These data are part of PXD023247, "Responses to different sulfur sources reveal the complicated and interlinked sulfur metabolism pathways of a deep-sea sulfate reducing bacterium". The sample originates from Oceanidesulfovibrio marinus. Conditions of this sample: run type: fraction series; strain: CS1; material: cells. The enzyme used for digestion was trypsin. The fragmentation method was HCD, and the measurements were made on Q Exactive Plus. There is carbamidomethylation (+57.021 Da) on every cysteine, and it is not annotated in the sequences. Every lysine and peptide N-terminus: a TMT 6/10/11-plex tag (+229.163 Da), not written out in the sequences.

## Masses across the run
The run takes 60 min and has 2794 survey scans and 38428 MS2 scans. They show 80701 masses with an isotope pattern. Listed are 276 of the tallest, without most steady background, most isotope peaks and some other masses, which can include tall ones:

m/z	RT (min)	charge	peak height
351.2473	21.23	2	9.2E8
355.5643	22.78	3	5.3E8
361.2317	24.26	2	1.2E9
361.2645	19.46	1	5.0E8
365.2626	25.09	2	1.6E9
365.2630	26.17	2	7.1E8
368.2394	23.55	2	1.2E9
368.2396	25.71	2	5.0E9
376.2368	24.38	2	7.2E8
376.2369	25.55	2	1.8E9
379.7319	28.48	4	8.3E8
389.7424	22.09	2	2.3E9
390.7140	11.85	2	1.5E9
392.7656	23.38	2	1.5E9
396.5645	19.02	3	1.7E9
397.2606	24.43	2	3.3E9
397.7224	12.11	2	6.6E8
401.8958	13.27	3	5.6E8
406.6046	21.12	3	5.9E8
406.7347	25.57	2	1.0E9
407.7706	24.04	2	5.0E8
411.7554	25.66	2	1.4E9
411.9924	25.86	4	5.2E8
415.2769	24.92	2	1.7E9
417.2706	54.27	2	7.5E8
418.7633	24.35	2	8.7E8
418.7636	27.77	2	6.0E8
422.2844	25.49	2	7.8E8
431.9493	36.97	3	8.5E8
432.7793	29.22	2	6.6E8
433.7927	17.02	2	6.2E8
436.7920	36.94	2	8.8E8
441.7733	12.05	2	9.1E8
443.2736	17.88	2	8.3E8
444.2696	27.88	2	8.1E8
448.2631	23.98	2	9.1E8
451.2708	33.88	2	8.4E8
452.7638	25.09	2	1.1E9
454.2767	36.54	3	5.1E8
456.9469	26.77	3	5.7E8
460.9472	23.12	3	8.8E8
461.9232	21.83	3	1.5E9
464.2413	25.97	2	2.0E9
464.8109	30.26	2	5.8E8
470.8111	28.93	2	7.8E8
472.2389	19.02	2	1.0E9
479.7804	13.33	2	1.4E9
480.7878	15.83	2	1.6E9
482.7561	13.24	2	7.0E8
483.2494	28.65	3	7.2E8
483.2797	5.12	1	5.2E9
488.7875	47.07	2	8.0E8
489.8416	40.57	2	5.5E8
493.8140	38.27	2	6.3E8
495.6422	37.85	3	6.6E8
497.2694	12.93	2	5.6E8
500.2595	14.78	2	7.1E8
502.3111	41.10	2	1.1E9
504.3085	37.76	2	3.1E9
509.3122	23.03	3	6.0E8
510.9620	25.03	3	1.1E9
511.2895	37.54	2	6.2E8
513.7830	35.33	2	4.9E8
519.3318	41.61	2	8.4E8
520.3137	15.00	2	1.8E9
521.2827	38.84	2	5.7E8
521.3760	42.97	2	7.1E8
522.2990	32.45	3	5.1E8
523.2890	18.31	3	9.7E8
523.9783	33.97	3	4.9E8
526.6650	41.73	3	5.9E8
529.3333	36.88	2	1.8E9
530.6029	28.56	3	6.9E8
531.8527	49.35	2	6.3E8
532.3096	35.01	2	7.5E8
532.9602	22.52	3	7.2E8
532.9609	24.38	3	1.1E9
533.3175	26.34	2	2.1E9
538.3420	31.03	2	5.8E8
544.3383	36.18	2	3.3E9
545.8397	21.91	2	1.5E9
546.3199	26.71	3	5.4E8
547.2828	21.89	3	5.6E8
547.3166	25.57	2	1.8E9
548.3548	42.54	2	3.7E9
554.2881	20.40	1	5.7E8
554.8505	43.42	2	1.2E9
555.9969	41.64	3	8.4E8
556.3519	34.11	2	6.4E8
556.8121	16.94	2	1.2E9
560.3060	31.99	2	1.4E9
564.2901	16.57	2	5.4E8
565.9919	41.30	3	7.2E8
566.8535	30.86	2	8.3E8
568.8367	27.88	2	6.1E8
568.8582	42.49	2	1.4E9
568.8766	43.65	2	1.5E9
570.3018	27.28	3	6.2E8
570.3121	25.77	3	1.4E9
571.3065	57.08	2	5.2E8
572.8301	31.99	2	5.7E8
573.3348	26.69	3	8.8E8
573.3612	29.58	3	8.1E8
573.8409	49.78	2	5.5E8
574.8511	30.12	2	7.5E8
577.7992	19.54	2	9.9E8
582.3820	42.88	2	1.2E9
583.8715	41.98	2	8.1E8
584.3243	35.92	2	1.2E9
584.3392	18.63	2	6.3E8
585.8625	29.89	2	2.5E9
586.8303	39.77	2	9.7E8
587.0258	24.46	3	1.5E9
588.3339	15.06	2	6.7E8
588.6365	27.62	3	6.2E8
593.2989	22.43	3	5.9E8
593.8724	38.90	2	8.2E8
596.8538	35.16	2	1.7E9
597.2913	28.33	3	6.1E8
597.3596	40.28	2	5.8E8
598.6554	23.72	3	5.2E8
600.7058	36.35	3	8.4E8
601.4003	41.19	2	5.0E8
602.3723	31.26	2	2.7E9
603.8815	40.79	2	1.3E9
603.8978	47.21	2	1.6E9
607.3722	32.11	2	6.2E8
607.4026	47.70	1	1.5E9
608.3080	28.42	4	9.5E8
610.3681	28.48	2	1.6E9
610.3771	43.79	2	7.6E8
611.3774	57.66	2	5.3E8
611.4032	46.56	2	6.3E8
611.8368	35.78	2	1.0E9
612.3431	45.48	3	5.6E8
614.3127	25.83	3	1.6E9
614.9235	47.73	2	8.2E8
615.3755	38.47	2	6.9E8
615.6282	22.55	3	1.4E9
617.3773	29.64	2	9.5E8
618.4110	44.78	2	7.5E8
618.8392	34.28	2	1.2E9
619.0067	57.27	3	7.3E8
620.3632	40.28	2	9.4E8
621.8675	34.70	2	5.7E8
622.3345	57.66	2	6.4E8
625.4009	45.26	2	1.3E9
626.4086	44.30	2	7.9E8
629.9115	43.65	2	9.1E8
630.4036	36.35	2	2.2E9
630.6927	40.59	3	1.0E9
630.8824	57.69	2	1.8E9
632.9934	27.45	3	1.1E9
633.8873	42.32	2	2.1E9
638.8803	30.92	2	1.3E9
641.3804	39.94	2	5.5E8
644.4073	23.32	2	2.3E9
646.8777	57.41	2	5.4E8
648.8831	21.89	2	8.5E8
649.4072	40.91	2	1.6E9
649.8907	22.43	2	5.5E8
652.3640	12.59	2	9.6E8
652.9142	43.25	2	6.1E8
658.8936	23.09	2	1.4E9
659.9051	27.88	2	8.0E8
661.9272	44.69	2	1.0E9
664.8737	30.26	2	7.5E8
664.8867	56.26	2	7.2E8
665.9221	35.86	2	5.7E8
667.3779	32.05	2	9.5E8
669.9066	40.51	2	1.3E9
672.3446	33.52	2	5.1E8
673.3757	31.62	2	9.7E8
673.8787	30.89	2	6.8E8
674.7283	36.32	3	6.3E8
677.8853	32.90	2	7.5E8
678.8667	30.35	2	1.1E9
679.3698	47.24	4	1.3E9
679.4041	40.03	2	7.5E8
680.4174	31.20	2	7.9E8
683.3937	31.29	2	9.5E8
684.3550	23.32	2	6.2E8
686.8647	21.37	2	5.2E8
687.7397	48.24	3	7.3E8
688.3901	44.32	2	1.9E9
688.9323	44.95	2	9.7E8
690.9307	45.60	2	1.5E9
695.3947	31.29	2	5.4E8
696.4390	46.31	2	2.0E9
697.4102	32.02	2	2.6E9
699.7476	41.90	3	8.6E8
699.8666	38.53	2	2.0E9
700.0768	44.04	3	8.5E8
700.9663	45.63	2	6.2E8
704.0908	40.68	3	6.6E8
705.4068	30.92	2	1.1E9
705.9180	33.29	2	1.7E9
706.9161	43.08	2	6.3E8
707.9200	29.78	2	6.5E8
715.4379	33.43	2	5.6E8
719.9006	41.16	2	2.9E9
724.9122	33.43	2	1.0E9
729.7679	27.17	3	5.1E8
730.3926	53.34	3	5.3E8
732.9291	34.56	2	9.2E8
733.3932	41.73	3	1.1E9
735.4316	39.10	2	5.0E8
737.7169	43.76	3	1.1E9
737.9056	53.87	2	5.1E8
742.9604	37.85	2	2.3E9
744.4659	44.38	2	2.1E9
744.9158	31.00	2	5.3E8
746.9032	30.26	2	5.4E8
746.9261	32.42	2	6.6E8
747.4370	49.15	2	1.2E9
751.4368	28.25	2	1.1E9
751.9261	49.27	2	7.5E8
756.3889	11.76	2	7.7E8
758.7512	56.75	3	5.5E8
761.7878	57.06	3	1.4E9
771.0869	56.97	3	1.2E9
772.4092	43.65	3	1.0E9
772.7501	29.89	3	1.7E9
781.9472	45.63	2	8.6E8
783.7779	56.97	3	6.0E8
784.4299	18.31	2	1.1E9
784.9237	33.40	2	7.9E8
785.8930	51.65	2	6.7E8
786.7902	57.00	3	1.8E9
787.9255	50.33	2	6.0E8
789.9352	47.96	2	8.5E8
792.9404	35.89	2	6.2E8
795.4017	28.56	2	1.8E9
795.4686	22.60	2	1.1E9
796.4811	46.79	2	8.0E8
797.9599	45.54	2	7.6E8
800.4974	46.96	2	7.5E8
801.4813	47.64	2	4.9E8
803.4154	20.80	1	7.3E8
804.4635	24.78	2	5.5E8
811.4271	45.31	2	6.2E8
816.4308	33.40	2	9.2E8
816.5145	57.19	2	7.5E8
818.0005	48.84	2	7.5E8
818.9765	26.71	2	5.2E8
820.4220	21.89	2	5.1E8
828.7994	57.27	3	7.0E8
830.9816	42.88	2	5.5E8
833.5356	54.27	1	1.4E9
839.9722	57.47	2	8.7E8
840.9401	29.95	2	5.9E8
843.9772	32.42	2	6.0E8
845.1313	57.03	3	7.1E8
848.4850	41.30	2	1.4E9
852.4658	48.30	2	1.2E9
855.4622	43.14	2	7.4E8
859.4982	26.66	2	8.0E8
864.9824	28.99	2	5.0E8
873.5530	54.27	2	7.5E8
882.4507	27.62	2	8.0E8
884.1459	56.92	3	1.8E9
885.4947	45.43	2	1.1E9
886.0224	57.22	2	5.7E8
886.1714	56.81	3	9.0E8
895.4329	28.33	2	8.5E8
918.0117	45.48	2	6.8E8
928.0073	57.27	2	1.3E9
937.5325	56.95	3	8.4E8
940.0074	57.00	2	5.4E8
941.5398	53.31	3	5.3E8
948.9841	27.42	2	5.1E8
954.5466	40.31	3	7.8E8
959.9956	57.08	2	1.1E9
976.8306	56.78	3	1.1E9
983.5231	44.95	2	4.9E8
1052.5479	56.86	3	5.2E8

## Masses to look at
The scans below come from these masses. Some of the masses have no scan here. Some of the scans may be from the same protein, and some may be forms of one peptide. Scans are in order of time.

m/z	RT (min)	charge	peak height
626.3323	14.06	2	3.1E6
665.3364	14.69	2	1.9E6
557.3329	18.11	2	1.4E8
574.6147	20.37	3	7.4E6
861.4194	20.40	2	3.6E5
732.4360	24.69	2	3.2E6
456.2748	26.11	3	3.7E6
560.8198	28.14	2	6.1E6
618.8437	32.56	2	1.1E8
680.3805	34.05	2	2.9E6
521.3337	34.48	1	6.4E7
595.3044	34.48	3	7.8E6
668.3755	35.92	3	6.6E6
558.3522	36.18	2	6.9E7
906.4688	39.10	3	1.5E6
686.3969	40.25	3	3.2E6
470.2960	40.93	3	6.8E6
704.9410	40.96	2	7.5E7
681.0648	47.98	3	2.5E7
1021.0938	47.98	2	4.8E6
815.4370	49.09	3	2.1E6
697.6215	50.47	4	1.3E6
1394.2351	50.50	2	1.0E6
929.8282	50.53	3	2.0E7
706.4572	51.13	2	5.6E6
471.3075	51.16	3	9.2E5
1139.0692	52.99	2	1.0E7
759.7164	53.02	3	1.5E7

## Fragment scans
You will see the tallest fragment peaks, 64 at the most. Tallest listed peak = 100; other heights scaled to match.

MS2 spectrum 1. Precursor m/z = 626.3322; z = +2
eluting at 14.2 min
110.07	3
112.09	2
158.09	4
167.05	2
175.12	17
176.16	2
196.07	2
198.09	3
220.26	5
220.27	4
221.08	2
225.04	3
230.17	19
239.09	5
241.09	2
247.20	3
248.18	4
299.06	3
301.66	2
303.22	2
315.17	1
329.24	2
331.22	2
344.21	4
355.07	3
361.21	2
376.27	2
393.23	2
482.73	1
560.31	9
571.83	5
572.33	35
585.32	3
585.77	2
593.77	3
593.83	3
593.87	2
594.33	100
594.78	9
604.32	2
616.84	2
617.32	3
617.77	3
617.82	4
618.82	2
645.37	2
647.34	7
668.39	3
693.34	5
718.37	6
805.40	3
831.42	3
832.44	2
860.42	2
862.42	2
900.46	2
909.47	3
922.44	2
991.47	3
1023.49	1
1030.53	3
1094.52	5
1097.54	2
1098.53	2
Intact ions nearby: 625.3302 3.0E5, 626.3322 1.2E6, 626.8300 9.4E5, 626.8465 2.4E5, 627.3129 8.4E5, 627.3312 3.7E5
ID: TM(+15.99)EATNALR
Confidence in the match: probable
Also possible: none
Annotation:
ion	m/z
precursor-CH4SO²⁺	594.33
whole tag	230.17
y1	175.12
precursor-NH3²⁺	617.82
y1-NH3	158.09
precursor-H2O²⁺	617.32
a1	303.22
y6	645.37
b1	331.22
b7-CH4SO	900.46
Imm-R-NH3	112.09

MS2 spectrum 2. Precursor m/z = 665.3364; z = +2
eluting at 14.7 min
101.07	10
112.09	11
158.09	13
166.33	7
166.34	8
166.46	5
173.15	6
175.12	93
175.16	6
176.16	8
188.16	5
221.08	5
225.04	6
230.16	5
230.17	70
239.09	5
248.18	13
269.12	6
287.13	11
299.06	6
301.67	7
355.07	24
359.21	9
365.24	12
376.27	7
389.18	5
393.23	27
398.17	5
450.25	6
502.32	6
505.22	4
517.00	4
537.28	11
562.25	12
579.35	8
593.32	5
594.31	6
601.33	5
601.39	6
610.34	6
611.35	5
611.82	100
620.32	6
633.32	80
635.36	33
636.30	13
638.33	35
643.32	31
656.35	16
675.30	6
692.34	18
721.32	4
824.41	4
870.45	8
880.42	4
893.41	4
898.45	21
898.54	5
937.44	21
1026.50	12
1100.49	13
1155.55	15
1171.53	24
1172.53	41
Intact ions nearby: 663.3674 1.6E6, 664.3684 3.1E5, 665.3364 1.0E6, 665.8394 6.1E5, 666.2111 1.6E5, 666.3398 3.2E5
ID: YGSTPYQER
Confidence in the match: confident
Also possible: none
Annotation:
ion	m/z
y1	175.12
whole tag	230.17
b4	638.33
b1	393.23
y8	937.44
b6	898.45
y5	692.34
b8	1155.55
y1-NH3	158.09
a1	365.24
b7	1026.50
Imm-R-NH3	112.09
b3	537.28
y2-NH3	287.13
Imm-Q	101.07
a6	870.45
a4	610.34
b2	450.25
b4-H2O	620.32
y5-NH3	675.30
int PYQ	389.18
y7	880.42

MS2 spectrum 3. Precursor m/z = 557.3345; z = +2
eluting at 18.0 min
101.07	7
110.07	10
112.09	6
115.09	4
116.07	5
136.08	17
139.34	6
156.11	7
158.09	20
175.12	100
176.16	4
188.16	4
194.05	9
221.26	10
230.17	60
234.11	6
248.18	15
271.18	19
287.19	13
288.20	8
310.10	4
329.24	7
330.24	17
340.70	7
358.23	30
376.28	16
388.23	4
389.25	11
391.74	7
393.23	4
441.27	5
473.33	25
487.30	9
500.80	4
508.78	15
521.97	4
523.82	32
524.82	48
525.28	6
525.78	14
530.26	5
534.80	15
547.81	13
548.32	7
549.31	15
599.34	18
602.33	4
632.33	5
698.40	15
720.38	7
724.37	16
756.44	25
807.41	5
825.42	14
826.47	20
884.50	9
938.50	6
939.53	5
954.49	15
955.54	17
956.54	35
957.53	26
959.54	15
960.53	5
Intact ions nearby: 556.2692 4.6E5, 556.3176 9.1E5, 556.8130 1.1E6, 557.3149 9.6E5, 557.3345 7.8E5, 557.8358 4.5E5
ID: GAPGSVQIR
Confidence in the match: confident
Also possible: none
Annotation:
ion	m/z
y1	175.12
whole tag	230.17
b2	358.23
y7	756.44
y1-NH3	158.09
b7	826.47
y2-NH3	271.18
b5	599.34
a2	330.24
b6	698.40
b1	287.19
y2	288.20
Imm-Q	101.07
Imm-R-NH3	112.09
Apparently also in the isolation window: YTTETIR, charge 2, m/z 556.81; its peaks: y3 389.25, b4 724.37, b5 825.42, b6 938.50

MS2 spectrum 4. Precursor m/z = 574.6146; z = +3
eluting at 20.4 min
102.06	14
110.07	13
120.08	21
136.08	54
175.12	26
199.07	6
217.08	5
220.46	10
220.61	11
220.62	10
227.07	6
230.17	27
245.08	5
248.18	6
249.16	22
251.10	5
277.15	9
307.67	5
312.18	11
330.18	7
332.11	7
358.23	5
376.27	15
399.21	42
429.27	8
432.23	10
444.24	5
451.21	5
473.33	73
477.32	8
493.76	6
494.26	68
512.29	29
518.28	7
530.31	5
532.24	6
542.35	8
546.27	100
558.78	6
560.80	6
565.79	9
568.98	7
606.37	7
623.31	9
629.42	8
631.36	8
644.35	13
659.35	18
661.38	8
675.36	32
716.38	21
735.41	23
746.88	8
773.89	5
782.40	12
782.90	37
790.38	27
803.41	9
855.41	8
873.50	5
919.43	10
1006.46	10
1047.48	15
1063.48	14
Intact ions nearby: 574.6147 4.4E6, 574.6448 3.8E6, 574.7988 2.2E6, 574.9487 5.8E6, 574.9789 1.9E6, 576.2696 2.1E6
ID: DSNLGSEDYLSHR
Confidence in the match: confident
Also possible: none
Annotation:
ion	m/z
b3	546.27
Imm-Y	136.08
y3	399.21
y5	675.36
y4	512.29
whole tag	230.17
y6	790.38
y1	175.12
int YL-CO	249.16
b5	716.38
b4	659.35
b8	1047.48
Imm-E	102.06
y9	1063.48
Imm-H	110.07
y2	312.18
y7	919.43
b2	432.23
y8	1006.46
b6	803.41
int YL	277.15
a4	631.36
int SED	332.11
a3	518.28
int ED-H2O	227.07
int SE-H2O	199.07
y9²⁺	532.24
int ED	245.08
int SE	217.08
y7-H2O²⁺	451.21

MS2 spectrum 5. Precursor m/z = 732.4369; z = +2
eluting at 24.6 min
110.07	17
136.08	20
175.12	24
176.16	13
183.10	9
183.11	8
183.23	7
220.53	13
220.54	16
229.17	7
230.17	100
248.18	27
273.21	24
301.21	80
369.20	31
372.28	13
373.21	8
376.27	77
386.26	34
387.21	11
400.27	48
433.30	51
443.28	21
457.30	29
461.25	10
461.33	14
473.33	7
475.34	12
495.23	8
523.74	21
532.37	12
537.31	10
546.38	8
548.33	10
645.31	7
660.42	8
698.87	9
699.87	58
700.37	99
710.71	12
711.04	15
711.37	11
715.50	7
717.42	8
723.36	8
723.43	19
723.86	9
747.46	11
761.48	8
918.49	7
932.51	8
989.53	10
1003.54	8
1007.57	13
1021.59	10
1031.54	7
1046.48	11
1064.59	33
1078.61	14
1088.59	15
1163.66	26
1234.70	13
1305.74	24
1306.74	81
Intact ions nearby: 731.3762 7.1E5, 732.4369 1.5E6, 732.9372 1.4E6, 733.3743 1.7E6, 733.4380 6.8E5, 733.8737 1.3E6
ID: AVGPYSQGVK
Confidence in the match: likely
Also possible: none
Annotation:
ion	m/z
whole tag	230.17
b1	301.21
y1	376.27
b2	400.27
y8	1064.59
b3	457.30
y9	1163.66
a1	273.21
Imm-Y	136.08
precursor-H2O²⁺	723.43
b9	1088.59
a2	372.28
y7	1007.57
y2	475.34
y3	532.37
y5	747.46
b8	989.53
b5	717.42
y4	660.42
b7	932.51

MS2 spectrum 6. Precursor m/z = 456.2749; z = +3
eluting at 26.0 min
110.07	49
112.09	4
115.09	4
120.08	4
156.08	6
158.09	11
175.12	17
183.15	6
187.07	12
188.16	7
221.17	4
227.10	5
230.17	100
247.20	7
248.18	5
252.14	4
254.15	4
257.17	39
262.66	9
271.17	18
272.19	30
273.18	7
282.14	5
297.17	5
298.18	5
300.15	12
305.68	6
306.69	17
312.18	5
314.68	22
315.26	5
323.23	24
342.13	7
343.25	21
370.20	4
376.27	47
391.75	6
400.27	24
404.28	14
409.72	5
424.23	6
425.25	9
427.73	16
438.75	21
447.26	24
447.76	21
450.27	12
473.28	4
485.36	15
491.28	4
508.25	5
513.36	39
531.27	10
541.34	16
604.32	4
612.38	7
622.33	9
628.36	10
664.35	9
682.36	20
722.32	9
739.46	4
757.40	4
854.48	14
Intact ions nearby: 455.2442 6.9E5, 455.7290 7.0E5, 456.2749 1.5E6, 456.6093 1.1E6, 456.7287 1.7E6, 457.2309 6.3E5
ID: LGIPEDHK
Confidence in the match: confident
Also possible: none
Annotation:
ion	m/z
whole tag	230.17
Imm-H	110.07
y1	376.27
y2²⁺	257.17
b2	400.27
y3²⁺	314.68
b1	343.25
y5²⁺	427.73
a3	485.36
b6	854.48
precursor-H2O³⁺	450.27
y3	628.36
int PED	342.13
y3-H2O²⁺	305.68
a1	315.26
y4-H2O²⁺	370.20
b5	739.46
y4	757.40

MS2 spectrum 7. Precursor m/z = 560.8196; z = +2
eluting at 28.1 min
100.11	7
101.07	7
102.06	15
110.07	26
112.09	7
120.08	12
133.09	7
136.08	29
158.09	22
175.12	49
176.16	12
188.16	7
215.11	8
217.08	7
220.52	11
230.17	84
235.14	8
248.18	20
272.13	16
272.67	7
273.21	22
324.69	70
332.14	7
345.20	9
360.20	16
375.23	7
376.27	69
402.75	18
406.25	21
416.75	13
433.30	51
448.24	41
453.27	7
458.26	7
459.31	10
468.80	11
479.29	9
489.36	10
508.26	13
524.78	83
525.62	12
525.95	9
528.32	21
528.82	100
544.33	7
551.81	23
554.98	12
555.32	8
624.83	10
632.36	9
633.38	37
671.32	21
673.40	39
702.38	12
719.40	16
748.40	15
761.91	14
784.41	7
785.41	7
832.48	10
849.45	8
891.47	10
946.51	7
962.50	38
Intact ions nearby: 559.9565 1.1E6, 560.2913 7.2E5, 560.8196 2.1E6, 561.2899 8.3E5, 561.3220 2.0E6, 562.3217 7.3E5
ID: W(+31.99)LASLGGR
Confidence in the match: probable
Also possible: none
Annotation:
ion	m/z
whole tag	230.17
y1	175.12
b1	448.24
y7	673.40
precursor-H2O²⁺	551.81
y1-NH3	158.09
y3-NH3	272.13
b4	719.40
b5	832.48
b3	632.36
y2-NH3	215.11
Imm-R-NH3	112.09
b7	946.51

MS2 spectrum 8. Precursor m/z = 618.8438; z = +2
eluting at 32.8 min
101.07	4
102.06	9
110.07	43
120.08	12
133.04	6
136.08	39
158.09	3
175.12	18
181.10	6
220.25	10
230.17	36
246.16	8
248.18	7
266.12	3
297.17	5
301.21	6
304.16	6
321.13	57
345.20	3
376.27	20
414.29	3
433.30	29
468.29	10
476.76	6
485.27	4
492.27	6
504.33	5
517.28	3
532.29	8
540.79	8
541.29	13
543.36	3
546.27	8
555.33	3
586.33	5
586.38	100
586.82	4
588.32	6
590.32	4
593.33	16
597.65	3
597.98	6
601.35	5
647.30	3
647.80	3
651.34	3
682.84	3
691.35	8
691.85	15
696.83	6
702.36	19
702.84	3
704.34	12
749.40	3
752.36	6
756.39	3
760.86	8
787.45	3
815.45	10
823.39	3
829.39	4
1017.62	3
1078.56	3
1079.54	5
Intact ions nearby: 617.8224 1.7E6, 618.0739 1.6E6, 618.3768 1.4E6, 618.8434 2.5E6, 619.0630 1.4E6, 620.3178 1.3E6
ID: ALAAFTEER
Confidence in the match: probable
Also possible: none
Annotation:
ion	m/z
whole tag	230.17
y1	175.12
Imm-F	120.08
Imm-E	102.06
y2	304.16
y6	752.36
b1	301.21
y1-NH3	158.09
y7	823.39
b2	414.29

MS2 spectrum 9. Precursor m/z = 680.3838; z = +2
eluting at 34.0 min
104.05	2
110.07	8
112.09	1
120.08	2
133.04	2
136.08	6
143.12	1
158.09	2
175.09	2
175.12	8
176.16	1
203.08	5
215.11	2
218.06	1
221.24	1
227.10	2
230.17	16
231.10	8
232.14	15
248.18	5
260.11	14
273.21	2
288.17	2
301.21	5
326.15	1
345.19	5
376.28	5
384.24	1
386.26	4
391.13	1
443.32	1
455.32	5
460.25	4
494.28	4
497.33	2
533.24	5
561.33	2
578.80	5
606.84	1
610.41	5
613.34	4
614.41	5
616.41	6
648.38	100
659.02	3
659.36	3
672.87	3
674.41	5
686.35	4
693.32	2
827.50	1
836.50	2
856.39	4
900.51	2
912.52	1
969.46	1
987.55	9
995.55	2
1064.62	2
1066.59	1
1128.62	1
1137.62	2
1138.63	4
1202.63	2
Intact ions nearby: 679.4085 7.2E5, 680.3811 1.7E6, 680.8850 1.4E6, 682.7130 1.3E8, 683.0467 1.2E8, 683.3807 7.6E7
ID: AM(+15.99)LLPEVEGR
Confidence in the match: probable
Also possible: none
Annotation:
ion	m/z
precursor-CH4SO²⁺	648.38
whole tag	230.17
y2	232.14
y1	175.12
b4-CH4SO	610.41
b1	301.21
b4	674.41
y4	460.25
y6	686.35
b6-CH4SO	836.50
y1-NH3	158.09
a1	273.21
Imm-M	104.05
y9-CH4SO	995.55
b3-CH4SO	497.33
b8-CH4SO	1064.62
b3	561.33
b6	900.51
y2-NH3	215.11
b2-CH4SO	384.24
Imm-R-NH3	112.09
y8	912.52
b8	1128.62

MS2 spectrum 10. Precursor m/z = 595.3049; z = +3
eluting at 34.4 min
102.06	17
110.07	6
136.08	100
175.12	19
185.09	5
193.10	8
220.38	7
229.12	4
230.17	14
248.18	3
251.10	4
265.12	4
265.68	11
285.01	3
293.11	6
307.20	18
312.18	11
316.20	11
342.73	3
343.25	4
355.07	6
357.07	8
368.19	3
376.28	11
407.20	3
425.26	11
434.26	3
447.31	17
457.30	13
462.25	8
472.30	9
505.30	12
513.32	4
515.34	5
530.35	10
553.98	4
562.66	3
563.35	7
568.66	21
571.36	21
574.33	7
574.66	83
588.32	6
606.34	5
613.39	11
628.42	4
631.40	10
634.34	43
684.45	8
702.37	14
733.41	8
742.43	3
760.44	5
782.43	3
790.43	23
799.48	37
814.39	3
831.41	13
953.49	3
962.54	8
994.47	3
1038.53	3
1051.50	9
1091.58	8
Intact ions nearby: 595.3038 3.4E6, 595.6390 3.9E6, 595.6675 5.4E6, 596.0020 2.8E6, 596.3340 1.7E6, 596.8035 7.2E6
ID: FGAEVGYENYLHR
Confidence in the match: confident
Also possible: none
Annotation:
ion	m/z
Imm-Y	136.08
b4	634.34
b6	790.43
y1	175.12
Imm-E	102.06
whole tag	230.17
y5	702.37
y6	831.41
b3	505.30
y2	312.18
y3	425.26
y8	1051.50
b5	733.41
Imm-H	110.07
y4	588.32
a4	606.34
y7	994.47
b7	953.49
y6-H2O²⁺	407.20
y6-NH3	814.39
b2	434.26

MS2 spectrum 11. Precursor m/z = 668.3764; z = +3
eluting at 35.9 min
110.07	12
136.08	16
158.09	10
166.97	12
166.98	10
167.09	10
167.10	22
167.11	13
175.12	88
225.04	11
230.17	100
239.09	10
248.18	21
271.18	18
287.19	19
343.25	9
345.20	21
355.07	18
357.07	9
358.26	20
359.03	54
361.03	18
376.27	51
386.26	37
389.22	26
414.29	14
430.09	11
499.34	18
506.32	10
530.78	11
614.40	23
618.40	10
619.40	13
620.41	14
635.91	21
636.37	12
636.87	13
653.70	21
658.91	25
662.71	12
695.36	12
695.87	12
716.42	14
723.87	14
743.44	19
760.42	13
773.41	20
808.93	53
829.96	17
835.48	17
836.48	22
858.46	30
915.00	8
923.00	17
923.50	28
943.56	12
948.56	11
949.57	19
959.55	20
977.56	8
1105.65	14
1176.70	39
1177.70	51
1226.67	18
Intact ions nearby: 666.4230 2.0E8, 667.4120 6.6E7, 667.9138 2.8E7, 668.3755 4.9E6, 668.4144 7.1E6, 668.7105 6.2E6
ID: DIYRPGETVEGVAVLR
Confidence in the match: confident
Also possible: none
Annotation:
ion	m/z
whole tag	230.17
y1	175.12
b13²⁺	808.93
b14²⁺	858.46
b4²⁺	389.22
y6	614.40
b1	345.20
b12²⁺	773.41
y7	743.44
y2-NH3	271.18
y12	1226.67
y15²⁺	829.96
Imm-Y	136.08
b11²⁺	723.87
b4-NH3	760.42
y9	943.56
b10²⁺ isotope	695.87
b10²⁺	695.36
b7²⁺	530.78
y1-NH3	158.09
b15²⁺	915.00

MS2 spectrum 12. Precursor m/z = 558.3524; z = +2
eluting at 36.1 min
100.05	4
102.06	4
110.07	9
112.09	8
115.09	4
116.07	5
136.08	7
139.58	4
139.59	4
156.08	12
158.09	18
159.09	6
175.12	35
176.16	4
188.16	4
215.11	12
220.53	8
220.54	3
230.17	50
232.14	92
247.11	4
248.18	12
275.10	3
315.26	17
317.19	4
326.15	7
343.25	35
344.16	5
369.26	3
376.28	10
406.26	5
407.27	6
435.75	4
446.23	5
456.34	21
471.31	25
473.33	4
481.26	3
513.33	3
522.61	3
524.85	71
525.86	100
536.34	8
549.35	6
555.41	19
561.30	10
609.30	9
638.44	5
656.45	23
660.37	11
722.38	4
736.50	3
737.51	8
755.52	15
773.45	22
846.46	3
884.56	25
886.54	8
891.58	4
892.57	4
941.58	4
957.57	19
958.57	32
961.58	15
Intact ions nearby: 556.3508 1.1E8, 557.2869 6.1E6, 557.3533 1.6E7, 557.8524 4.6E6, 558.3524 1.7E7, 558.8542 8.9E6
ID: LLVTVEGR
Confidence in the match: confident
Also possible: none
Annotation:
ion	m/z
y2	232.14
whole tag	230.17
b1	343.25
y1	175.12
b6	884.56
b4	656.45
y7	773.45
b2	456.34
b3	555.41
y1-NH3	158.09
a1	315.26
b5	755.52
y2-NH3	215.11
y6	660.37
y5	561.30
Imm-R-NH3	112.09
b5-H2O	737.51
precursor-H2O²⁺	549.35
y3-NH3	344.16
b4-H2O	638.44
Imm-E	102.06
b7	941.58

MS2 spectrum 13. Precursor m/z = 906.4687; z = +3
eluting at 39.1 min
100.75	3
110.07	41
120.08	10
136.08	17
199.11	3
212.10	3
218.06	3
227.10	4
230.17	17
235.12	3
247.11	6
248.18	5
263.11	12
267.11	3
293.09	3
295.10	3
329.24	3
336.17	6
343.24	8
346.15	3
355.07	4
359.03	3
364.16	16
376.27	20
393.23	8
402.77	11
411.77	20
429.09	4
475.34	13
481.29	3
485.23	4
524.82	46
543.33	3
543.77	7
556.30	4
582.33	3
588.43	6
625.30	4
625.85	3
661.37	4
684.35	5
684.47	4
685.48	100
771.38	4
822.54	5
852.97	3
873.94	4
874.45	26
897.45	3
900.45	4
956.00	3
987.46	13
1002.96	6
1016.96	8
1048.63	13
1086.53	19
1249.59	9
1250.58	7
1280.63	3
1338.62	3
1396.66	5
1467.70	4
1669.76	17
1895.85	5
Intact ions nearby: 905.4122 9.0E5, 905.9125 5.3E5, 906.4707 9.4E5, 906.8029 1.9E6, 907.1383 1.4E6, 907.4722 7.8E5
ID: YYQSSEVYFASDPEHPIVK
Confidence in the match: confident
Also possible: none
Annotation:
ion	m/z
y4	685.48
y7²⁺	524.82
Imm-H	110.07
y1	376.27
y5²⁺	411.77
b7	1086.53
whole tag	230.17
Imm-Y	136.08
b12	1669.76
int PEH	364.16
y7	1048.63
b6	987.46
y2	475.34
Imm-F	120.08
b8	1249.59
b15²⁺	1016.96
y4²⁺	343.24
b1	393.23
y3	588.43
b9	1396.66
b3	684.35
b14	1895.85
y5	822.54
b10	1467.70
int PE	227.10
b4	771.38
precursor-H2O³⁺	900.45
b2	556.30
y10²⁺	661.37
int EH	267.11
y8²⁺	582.33
int PEH-H2O	346.15
y9²⁺	625.85
int PE-CO	199.11
int HP	235.12

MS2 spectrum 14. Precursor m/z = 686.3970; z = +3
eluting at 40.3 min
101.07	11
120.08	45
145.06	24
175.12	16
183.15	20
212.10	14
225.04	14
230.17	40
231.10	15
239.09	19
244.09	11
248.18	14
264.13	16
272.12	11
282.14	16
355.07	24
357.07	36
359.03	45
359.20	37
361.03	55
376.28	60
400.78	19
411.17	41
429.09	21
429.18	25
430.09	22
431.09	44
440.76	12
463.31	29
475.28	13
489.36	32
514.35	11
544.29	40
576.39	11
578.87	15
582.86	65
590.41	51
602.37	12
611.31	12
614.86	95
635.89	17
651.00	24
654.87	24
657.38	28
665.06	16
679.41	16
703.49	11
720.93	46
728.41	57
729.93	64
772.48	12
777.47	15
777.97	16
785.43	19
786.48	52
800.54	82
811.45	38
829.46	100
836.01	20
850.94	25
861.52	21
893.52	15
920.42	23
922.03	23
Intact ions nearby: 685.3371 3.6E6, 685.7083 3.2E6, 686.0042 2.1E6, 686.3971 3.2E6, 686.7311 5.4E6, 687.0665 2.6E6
ID: QADLATPPSM(+15.99)PLTLK
Confidence in the match: confident
Also possible: none
Annotation:
ion	m/z
b6	829.46
y9²⁺	614.86
y5	800.54
y9-CH4SO²⁺	582.86
y1	376.28
b5	728.41
y3	590.41
whole tag	230.17
b3	544.29
b6-H2O	811.45
y2	489.36
b4	657.38
int PPSM(+15.99)	429.18
y5²⁺	400.78
int PPS-H2O	264.13
int PPS	282.14
precursor-CH4SO³⁺	665.06
y4	703.49
Imm-Q	101.07

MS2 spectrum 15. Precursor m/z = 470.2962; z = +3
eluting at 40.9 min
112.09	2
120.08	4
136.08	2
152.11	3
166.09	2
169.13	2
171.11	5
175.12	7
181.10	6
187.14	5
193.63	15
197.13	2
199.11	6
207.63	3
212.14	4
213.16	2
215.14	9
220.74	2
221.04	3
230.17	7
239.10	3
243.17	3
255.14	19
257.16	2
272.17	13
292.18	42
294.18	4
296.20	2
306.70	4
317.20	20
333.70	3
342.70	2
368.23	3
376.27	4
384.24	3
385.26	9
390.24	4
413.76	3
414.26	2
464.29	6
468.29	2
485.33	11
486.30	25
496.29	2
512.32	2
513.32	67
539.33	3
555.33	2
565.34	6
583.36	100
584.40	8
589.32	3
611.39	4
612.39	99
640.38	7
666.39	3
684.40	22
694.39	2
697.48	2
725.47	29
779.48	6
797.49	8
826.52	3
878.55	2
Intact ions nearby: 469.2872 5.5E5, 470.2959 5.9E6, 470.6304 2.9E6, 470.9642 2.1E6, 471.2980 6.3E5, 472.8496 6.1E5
ID: SPVVLTPTLPR
Confidence in the match: confident
Also possible: none
Annotation:
ion	m/z
y5	583.36
b4	612.39
b3	513.32
y5²⁺	292.18
b5	725.47
y4	486.30
y6	684.40
b1	317.20
y2-NH3	255.14
y2	272.17
a3	485.33
int LT	215.14
y3	385.26
a4	584.40
y7	797.49
y1	175.12
whole tag	230.17
precursor-H2O³⁺	464.29
int TP	199.11
y5-H2O	565.34
int TP-H2O	181.10
y7-H2O	779.48
int TP-CO	171.11
int LT-CO	187.14
y7-H2O²⁺	390.24
b6	826.52
y6-H2O	666.39
y6-H2O²⁺	333.70
y3-NH3	368.23
int VL	213.16
y6²⁺	342.70
int PVV	296.20
a5	697.48
int PV	197.13
int PV-CO	169.13
y4-H2O	468.29
y8-H2O	878.55
Imm-R-NH3	112.09

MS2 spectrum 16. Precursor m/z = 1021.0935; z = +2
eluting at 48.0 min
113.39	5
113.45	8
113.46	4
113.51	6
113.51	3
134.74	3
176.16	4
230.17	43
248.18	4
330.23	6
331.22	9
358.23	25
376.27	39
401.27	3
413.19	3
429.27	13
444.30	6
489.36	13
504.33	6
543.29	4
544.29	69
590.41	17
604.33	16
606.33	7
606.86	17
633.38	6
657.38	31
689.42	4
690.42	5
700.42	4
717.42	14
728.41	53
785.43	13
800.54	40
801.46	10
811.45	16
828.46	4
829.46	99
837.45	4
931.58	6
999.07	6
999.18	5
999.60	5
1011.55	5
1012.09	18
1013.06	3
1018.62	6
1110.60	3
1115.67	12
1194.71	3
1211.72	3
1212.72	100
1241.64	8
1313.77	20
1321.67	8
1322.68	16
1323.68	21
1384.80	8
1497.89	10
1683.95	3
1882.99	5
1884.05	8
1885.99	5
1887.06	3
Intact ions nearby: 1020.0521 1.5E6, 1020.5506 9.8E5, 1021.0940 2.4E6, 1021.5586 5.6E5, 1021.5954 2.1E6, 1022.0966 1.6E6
Compared with scan 14, the neutral mass is about 16.00 Da lighter. The peaks in common include that scan's b3, b4, b5, b6, y1, y2, y3 and y5. Shifted by that mass, divided by the ion's charge: that scan's y9²⁺ to 606.86.
ID: QADLATPPSMPLTLK
Confidence in the match: confident
Also possible: none
Annotation:
ion	m/z
y9	1212.72
b6	829.46
b3	544.29
b5	728.41
whole tag	230.17
y5	800.54
y1	376.27
b4	657.38
b1	358.23
y10	1313.77
precursor-H2O²⁺	1012.09
y3	590.41
y9²⁺	606.86
b6-H2O	811.45
b2	429.27
y2	489.36
y8	1115.67
a6	801.46
y12	1497.89
b11-NH3	1321.67
y11	1384.80
b10	1241.64
y6	931.58
y7	1018.62
a1	330.23
a5	700.42
y9-H2O	1194.71
int PPSM	413.19
y14	1683.95
b9	1110.60
a2	401.27

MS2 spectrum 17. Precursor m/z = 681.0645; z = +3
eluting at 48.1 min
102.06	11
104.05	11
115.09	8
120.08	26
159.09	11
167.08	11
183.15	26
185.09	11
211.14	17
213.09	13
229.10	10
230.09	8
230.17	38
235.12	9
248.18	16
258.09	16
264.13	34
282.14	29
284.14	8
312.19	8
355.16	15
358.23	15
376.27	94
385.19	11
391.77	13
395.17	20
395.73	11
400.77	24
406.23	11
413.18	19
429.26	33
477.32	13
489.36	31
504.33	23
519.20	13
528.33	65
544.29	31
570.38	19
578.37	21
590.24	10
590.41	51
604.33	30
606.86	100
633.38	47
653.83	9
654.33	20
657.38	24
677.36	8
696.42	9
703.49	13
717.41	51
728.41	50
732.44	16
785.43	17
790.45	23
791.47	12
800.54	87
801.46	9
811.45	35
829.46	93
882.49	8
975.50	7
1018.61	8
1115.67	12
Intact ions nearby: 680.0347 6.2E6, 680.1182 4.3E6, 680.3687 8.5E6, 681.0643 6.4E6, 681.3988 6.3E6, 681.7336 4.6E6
Same neutral mass as scan 16, in a different charge state and at about the same time. The peaks in common include scan 16's b6, y1, y2, y3, y5, y7, y8 and y9²⁺.
ID: QADLATPPSMPLTLK
Confidence in the match: confident
Also possible: none
Annotation:
ion	m/z
y9²⁺	606.86
y1	376.27
b6	829.46
y5	800.54
y3	590.41
b5	728.41
whole tag	230.17
b6-H2O	811.45
int PPS-H2O	264.13
b2	429.26
y2	489.36
b3	544.29
int PPS	282.14
int PL-CO	183.15
y5²⁺	400.77
b4	657.38
int PPSM	413.18
int PL	211.14
b1	358.23
y4	703.49
y5-H2O²⁺	391.77
y8	1115.67
Imm-M	104.05
int PS-H2O	167.08
int PS	185.09
int MP	229.10
a6	801.46
y7	1018.61
int PLT	312.19
Apparently also in the isolation window: QAVPAGEAANDLETPMISPWSTNPDTTK, charge 5, m/z 680.75; its peaks: y2 477.32, b3 528.33, y3 578.37, b5 696.42, y5 790.45, b7 882.49

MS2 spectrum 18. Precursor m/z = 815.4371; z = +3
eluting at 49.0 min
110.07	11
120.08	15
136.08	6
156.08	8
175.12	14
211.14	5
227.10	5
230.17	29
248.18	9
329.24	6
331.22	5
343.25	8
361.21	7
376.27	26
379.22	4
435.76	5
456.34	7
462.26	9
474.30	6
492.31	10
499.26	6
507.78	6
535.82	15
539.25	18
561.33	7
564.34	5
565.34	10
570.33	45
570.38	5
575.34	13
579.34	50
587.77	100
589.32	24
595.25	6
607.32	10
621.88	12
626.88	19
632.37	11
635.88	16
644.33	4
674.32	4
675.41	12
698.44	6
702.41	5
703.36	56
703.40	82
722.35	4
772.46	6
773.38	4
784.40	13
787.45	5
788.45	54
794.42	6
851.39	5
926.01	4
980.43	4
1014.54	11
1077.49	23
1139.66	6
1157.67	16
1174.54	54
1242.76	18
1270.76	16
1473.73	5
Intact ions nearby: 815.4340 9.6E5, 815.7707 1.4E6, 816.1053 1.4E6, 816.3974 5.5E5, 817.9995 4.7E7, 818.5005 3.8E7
ID: RLEELLSSIPPEEDTMLSR
Confidence in the match: confident
Also possible: none
Annotation:
ion	m/z
y10²⁺	587.77
b12-H2O²⁺	788.45
y10	1174.54
b8²⁺	579.34
b8-H2O²⁺	570.33
whole tag	230.17
y9	1077.49
b9-H2O²⁺	626.88
a9	1242.76
y9²⁺	539.25
b8	1157.67
b9²⁺	635.88
b9	1270.76
b7²⁺	535.82
y1	175.12
b6²⁺	492.31
y5	607.32
b8-H2O	1139.66
b5²⁺	435.76
y7	851.39
int PE	227.10
int IP	211.14
y6	722.35
y8	980.43
b4²⁺	379.22

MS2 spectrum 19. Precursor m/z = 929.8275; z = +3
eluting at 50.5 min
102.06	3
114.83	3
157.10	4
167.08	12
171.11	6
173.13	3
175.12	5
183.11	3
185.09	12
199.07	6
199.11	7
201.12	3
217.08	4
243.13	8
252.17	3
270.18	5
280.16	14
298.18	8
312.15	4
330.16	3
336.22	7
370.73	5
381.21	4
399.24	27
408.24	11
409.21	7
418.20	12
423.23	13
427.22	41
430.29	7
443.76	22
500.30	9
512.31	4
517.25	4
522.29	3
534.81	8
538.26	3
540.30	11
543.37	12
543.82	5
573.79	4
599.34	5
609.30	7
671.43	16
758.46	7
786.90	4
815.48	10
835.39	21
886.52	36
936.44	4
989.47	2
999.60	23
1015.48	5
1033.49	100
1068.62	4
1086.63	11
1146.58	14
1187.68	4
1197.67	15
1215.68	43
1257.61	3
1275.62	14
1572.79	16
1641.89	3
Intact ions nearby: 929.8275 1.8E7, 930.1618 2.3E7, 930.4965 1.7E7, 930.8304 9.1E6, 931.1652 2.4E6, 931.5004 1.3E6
ID: TVIQSGALSEPSIELPTPEADTFR
Confidence in the match: confident
Also possible: none
Annotation:
ion	m/z
y9	1033.49
b10	1215.68
int LSEP	427.22
b7	886.52
b8	999.60
y7	835.39
y14	1572.79
b4	671.43
b10-H2O	1197.67
y10	1146.58
int PSI-H2O	280.16
y11	1275.62
y3	423.23
int PS	185.09
y7²⁺	418.20
b3	543.37
int PS-H2O	167.08
int PSIEL	540.30
b9	1086.63
b6	815.48
int PSI	298.18
int IE	243.13
b2	430.29
int PT	199.11
y5	609.30
b5	758.46
int PT-CO	171.11
int SE-H2O	199.07
y1	175.12
y9-H2O	1015.48
int SE	217.08
y10²⁺	573.79
int PS-CO	157.10
y9²⁺	517.25
y8	936.44
b9-H2O	1068.62
a10	1187.68
y14²⁺	786.90
int LSE-H2O	312.15
int LS-CO	173.13
int LSE	330.16
int LS	201.12
y4	538.26
Imm-E	102.06
int LS-H2O	183.11
y11-H2O	1257.61
b14	1641.89

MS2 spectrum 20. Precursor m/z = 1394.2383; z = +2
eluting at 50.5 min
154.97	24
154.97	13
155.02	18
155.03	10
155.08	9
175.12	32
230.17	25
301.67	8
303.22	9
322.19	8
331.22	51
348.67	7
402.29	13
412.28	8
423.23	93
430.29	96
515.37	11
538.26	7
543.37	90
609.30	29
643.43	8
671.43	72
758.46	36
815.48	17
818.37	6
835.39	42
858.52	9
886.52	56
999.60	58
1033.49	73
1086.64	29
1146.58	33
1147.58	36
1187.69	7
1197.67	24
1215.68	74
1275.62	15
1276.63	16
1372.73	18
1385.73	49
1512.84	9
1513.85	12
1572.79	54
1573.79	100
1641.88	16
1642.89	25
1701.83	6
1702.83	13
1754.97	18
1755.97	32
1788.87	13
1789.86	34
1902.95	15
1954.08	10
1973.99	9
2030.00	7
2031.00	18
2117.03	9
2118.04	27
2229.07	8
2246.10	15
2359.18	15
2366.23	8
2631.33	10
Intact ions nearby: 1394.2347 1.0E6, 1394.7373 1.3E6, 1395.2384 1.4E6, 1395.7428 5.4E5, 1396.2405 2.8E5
Same neutral mass as scan 19, in a different charge state and at about the same time. The peaks in common include that scan's y3, y4, y5, y7, y9, y10, y11 and y14.
ID: TVIQSGALSEPSIELPTPEADTFR
Confidence in the match: confident
Also possible: none
Annotation:
ion	m/z
y14 isotope	1573.79
b2	430.29
y3	423.23
b3	543.37
b10	1215.68
y9	1033.49
b4	671.43
b8	999.60
b7	886.52
y14	1572.79
b1	331.22
precursor-NH3²⁺	1385.73
y7	835.39
b5	758.46
y10 isotope	1147.58
y10	1146.58
b15 isotope	1755.97
y1	175.12
y5	609.30
b9	1086.64
b14 isotope	1642.89
whole tag	230.17
b10-H2O	1197.67
b15	1754.97
b6	815.48
y11 isotope	1276.63
b14	1641.88
y11	1275.62
a2	402.29
y16	1788.87
b13 isotope	1513.85
a3	515.37
b13	1512.84
y20	2117.03
a1	303.22
a7	858.52
b2-H2O	412.28
a4	643.43
y2	322.19
a10	1187.69
y4	538.26
y19	2030.00
y7-NH3	818.37
y15	1701.83

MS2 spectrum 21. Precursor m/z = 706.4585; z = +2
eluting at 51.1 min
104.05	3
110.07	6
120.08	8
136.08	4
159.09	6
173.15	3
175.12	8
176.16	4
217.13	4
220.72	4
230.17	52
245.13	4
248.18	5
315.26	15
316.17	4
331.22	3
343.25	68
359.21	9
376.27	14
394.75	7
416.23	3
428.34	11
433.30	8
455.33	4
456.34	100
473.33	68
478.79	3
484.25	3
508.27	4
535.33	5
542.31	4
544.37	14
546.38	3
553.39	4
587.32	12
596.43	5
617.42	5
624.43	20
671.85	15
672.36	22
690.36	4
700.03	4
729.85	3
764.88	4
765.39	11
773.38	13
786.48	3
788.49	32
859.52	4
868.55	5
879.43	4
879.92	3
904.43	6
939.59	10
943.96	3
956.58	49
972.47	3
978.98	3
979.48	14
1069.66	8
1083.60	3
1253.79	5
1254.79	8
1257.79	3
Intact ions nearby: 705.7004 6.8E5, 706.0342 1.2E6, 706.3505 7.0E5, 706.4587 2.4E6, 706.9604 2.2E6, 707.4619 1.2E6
ID: LLPAPFAPK
Confidence in the match: confident
Also possible: none
Annotation:
ion	m/z
b2	456.34
b1	343.25
y2	473.33
whole tag	230.17
y7	956.58
y5	788.49
b4	624.43
a1	315.26
y3	544.37
y1	376.27
a2	428.34
b7	939.59
y8	1069.66
Imm-F	120.08
y5²⁺	394.75
a4	596.43
y8²⁺	535.33
b6	868.55
int APF	316.17
y6	859.52
int PF-CO	217.13
int PF	245.13
b3	553.39
int PAPFA	484.25
y7²⁺	478.79

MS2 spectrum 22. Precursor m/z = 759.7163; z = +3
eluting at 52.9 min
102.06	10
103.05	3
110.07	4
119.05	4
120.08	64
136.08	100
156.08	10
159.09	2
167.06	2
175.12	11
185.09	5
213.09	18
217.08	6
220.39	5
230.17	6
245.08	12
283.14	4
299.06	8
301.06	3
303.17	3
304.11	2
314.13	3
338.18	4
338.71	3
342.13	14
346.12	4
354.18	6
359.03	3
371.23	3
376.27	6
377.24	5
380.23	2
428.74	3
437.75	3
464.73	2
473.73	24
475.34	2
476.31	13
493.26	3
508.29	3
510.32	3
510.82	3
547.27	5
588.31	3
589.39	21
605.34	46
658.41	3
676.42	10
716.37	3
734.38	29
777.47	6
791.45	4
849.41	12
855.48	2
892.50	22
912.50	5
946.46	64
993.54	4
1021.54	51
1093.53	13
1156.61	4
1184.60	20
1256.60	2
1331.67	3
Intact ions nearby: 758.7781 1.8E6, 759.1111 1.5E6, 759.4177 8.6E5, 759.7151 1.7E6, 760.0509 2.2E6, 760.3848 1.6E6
ID: FVLSTDEYFPDEPGLYR
Confidence in the match: confident
Also possible: none
Annotation:
ion	m/z
Imm-Y	136.08
Imm-F	120.08
y8	946.46
b7	1021.54
y5	605.34
y6	734.38
y8²⁺	473.73
b6	892.50
b3	589.39
b8	1184.60
int PD	213.09
int PDE	342.13
b2	476.31
y9	1093.53
int DE	245.08
y7	849.41
y1	175.12
b4	676.42
Imm-E	102.06
int TD	217.08
whole tag	230.17
b5	777.47
int PD-CO	185.09
b1	377.24
y9²⁺	547.27
a8	1156.61
y2	338.18
a7	993.54
int TDE	346.12
b9	1331.67
y4	508.29
y5-NH3	588.31
y6-H2O	716.37
b4-H2O	658.41
y5²⁺	303.17
y8-H2O²⁺	464.73
int STD	304.11
y10	1256.60

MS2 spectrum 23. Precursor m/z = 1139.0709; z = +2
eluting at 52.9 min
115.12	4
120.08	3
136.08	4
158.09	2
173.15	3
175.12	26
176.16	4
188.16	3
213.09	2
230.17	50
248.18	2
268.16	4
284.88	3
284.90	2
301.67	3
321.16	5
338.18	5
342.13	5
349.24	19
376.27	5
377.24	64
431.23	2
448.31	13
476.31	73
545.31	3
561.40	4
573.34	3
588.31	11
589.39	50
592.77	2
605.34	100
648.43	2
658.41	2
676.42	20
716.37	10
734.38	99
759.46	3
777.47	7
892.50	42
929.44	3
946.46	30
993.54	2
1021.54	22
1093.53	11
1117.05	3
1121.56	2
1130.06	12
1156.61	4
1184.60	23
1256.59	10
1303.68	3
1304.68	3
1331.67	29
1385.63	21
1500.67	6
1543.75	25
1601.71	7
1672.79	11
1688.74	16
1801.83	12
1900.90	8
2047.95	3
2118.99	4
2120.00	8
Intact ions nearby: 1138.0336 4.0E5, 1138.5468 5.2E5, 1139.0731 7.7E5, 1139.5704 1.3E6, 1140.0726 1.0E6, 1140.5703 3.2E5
The same neutral mass as scan 22, in a different charge state and at about the same time. The peaks in common include that scan's b9, y1, y2, y5, y6, y8, y9 and y10.
ID: FVLSTDEYFPDEPGLYR
Confidence in the match: confident
Also possible: none
Annotation:
ion	m/z
y5	605.34
y6	734.38
b2	476.31
b1	377.24
b3	589.39
whole tag	230.17
b6	892.50
y8	946.46
b9	1331.67
y1	175.12
b11	1543.75
b8	1184.60
b7	1021.54
y11	1385.63
b4	676.42
a1	349.24
y14	1688.74
a2	448.31
y15	1801.83
precursor-H2O²⁺	1130.06
b12	1672.79
y9	1093.53
y5-NH3	588.31
y6-H2O	716.37
y10	1256.59
y16	1900.90
b5	777.47
y13	1601.71
y12	1500.67
int PDE	342.13
y2	338.18
y2-NH3	321.16
a8	1156.61
a3	561.40
int PGL	268.16
Imm-Y	136.08
b5-H2O	759.46
Imm-F	120.08
a9 isotope	1304.68
y8-NH3	929.44
a9	1303.68
a7	993.54
y1-NH3	158.09
int PD	213.09
b4-H2O	658.41
int PGLY	431.23
a4	648.43

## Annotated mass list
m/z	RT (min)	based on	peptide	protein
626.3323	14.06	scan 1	TM(+15.99)EATNALR	4Fe-4S dicluster domain-containing protein (A0ABX6NAI5)
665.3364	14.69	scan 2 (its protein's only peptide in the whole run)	YGSTPYQER	Glycine reductase (A0ABX6NAE7) (rests on one peptide)
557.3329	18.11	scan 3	GAPGSVQIR	Alpha-2-macroglobulin family protein (A0ABX6NE97)
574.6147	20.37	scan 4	DSNLGSEDYLSHR	Beta-barrel porin 2 (A0ABX6NK90)
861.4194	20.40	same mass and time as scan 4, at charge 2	DSNLGSEDYLSHR	Beta-barrel porin 2 (A0ABX6NK90)
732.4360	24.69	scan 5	AVGPYSQGVK (uncertain)	-
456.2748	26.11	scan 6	LGIPEDHK	4Fe-4S dicluster domain-containing protein (A0ABX6NAI5)
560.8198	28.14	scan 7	W(+31.99)LASLGGR	Beta-barrel porin 2 (A0ABX6NK90)
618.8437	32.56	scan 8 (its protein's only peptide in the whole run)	ALAAFTEER	Tripartite tricarboxylate transporter substrate binding protein (A0A6P1ZLY0) (rests on one peptide)
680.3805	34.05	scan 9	AM(+15.99)LLPEVEGR	Alpha-2-macroglobulin family protein (A0ABX6NE97)
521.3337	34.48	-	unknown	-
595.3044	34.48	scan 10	FGAEVGYENYLHR	Beta-barrel porin 2 (A0ABX6NK90)
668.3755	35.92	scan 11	DIYRPGETVEGVAVLR	Alpha-2-macroglobulin family protein (A0ABX6NE97)
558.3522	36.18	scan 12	LLVTVEGR	Alpha-2-macroglobulin family protein (A0ABX6NE97)
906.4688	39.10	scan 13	YYQSSEVYFASDPEHPIVK	Alpha-2-macroglobulin family protein (A0ABX6NE97)
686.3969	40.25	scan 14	QADLATPPSM(+15.99)PLTLK	Alpha-2-macroglobulin family protein (A0ABX6NE97)
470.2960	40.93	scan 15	SPVVLTPTLPR	Alpha-2-macroglobulin family protein (A0ABX6NE97)
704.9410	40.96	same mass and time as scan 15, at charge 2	SPVVLTPTLPR	Alpha-2-macroglobulin family protein (A0ABX6NE97)
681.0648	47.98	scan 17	QADLATPPSMPLTLK	Alpha-2-macroglobulin family protein (A0ABX6NE97)
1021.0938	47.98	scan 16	QADLATPPSMPLTLK	Alpha-2-macroglobulin family protein (A0ABX6NE97)
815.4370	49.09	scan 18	RLEELLSSIPPEEDTMLSR	4Fe-4S dicluster domain-containing protein (A0ABX6NAI5)
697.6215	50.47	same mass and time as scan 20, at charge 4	TVIQSGALSEPSIELPTPEADTFR	Alpha-2-macroglobulin family protein (A0ABX6NE97)
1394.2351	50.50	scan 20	TVIQSGALSEPSIELPTPEADTFR	Alpha-2-macroglobulin family protein (A0ABX6NE97)
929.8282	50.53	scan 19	TVIQSGALSEPSIELPTPEADTFR	Alpha-2-macroglobulin family protein (A0ABX6NE97)
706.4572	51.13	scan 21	LLPAPFAPK	Alpha-2-macroglobulin family protein (A0ABX6NE97)
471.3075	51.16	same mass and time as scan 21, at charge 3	LLPAPFAPK	Alpha-2-macroglobulin family protein (A0ABX6NE97)
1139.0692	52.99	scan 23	FVLSTDEYFPDEPGLYR	Alpha-2-macroglobulin family protein (A0ABX6NE97)
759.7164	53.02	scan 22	FVLSTDEYFPDEPGLYR	Alpha-2-macroglobulin family protein (A0ABX6NE97)

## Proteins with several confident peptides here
- Scans 1, 6 and 18: 3 peptides of 4Fe-4S dicluster domain-containing protein (E8L03_01060, A0ABX6NAI5). These scans cover residues 129-137, 143-161 and 240-247 of its 278 residues.
- Scans 3, 9, 11, 12, 13, 14, 15, 16, 17, 19, 20, 21, 22 and 23: 10 peptides of Alpha-2-macroglobulin family protein (E8L03_03960, A0ABX6NE97). These scans cover residues 182-190, 227-245, 466-482, 614-644, 749-757, 987-994, 1126-1135, 1212-1222 and 1316-1339 of its 1882 residues.
- Scans 4, 7 and 10: 3 peptides of Beta-barrel porin 2 (E8L03_20175, A0ABX6NK90). These scans cover residues 181-193, 353-360 and 406-418 of its 427 residues.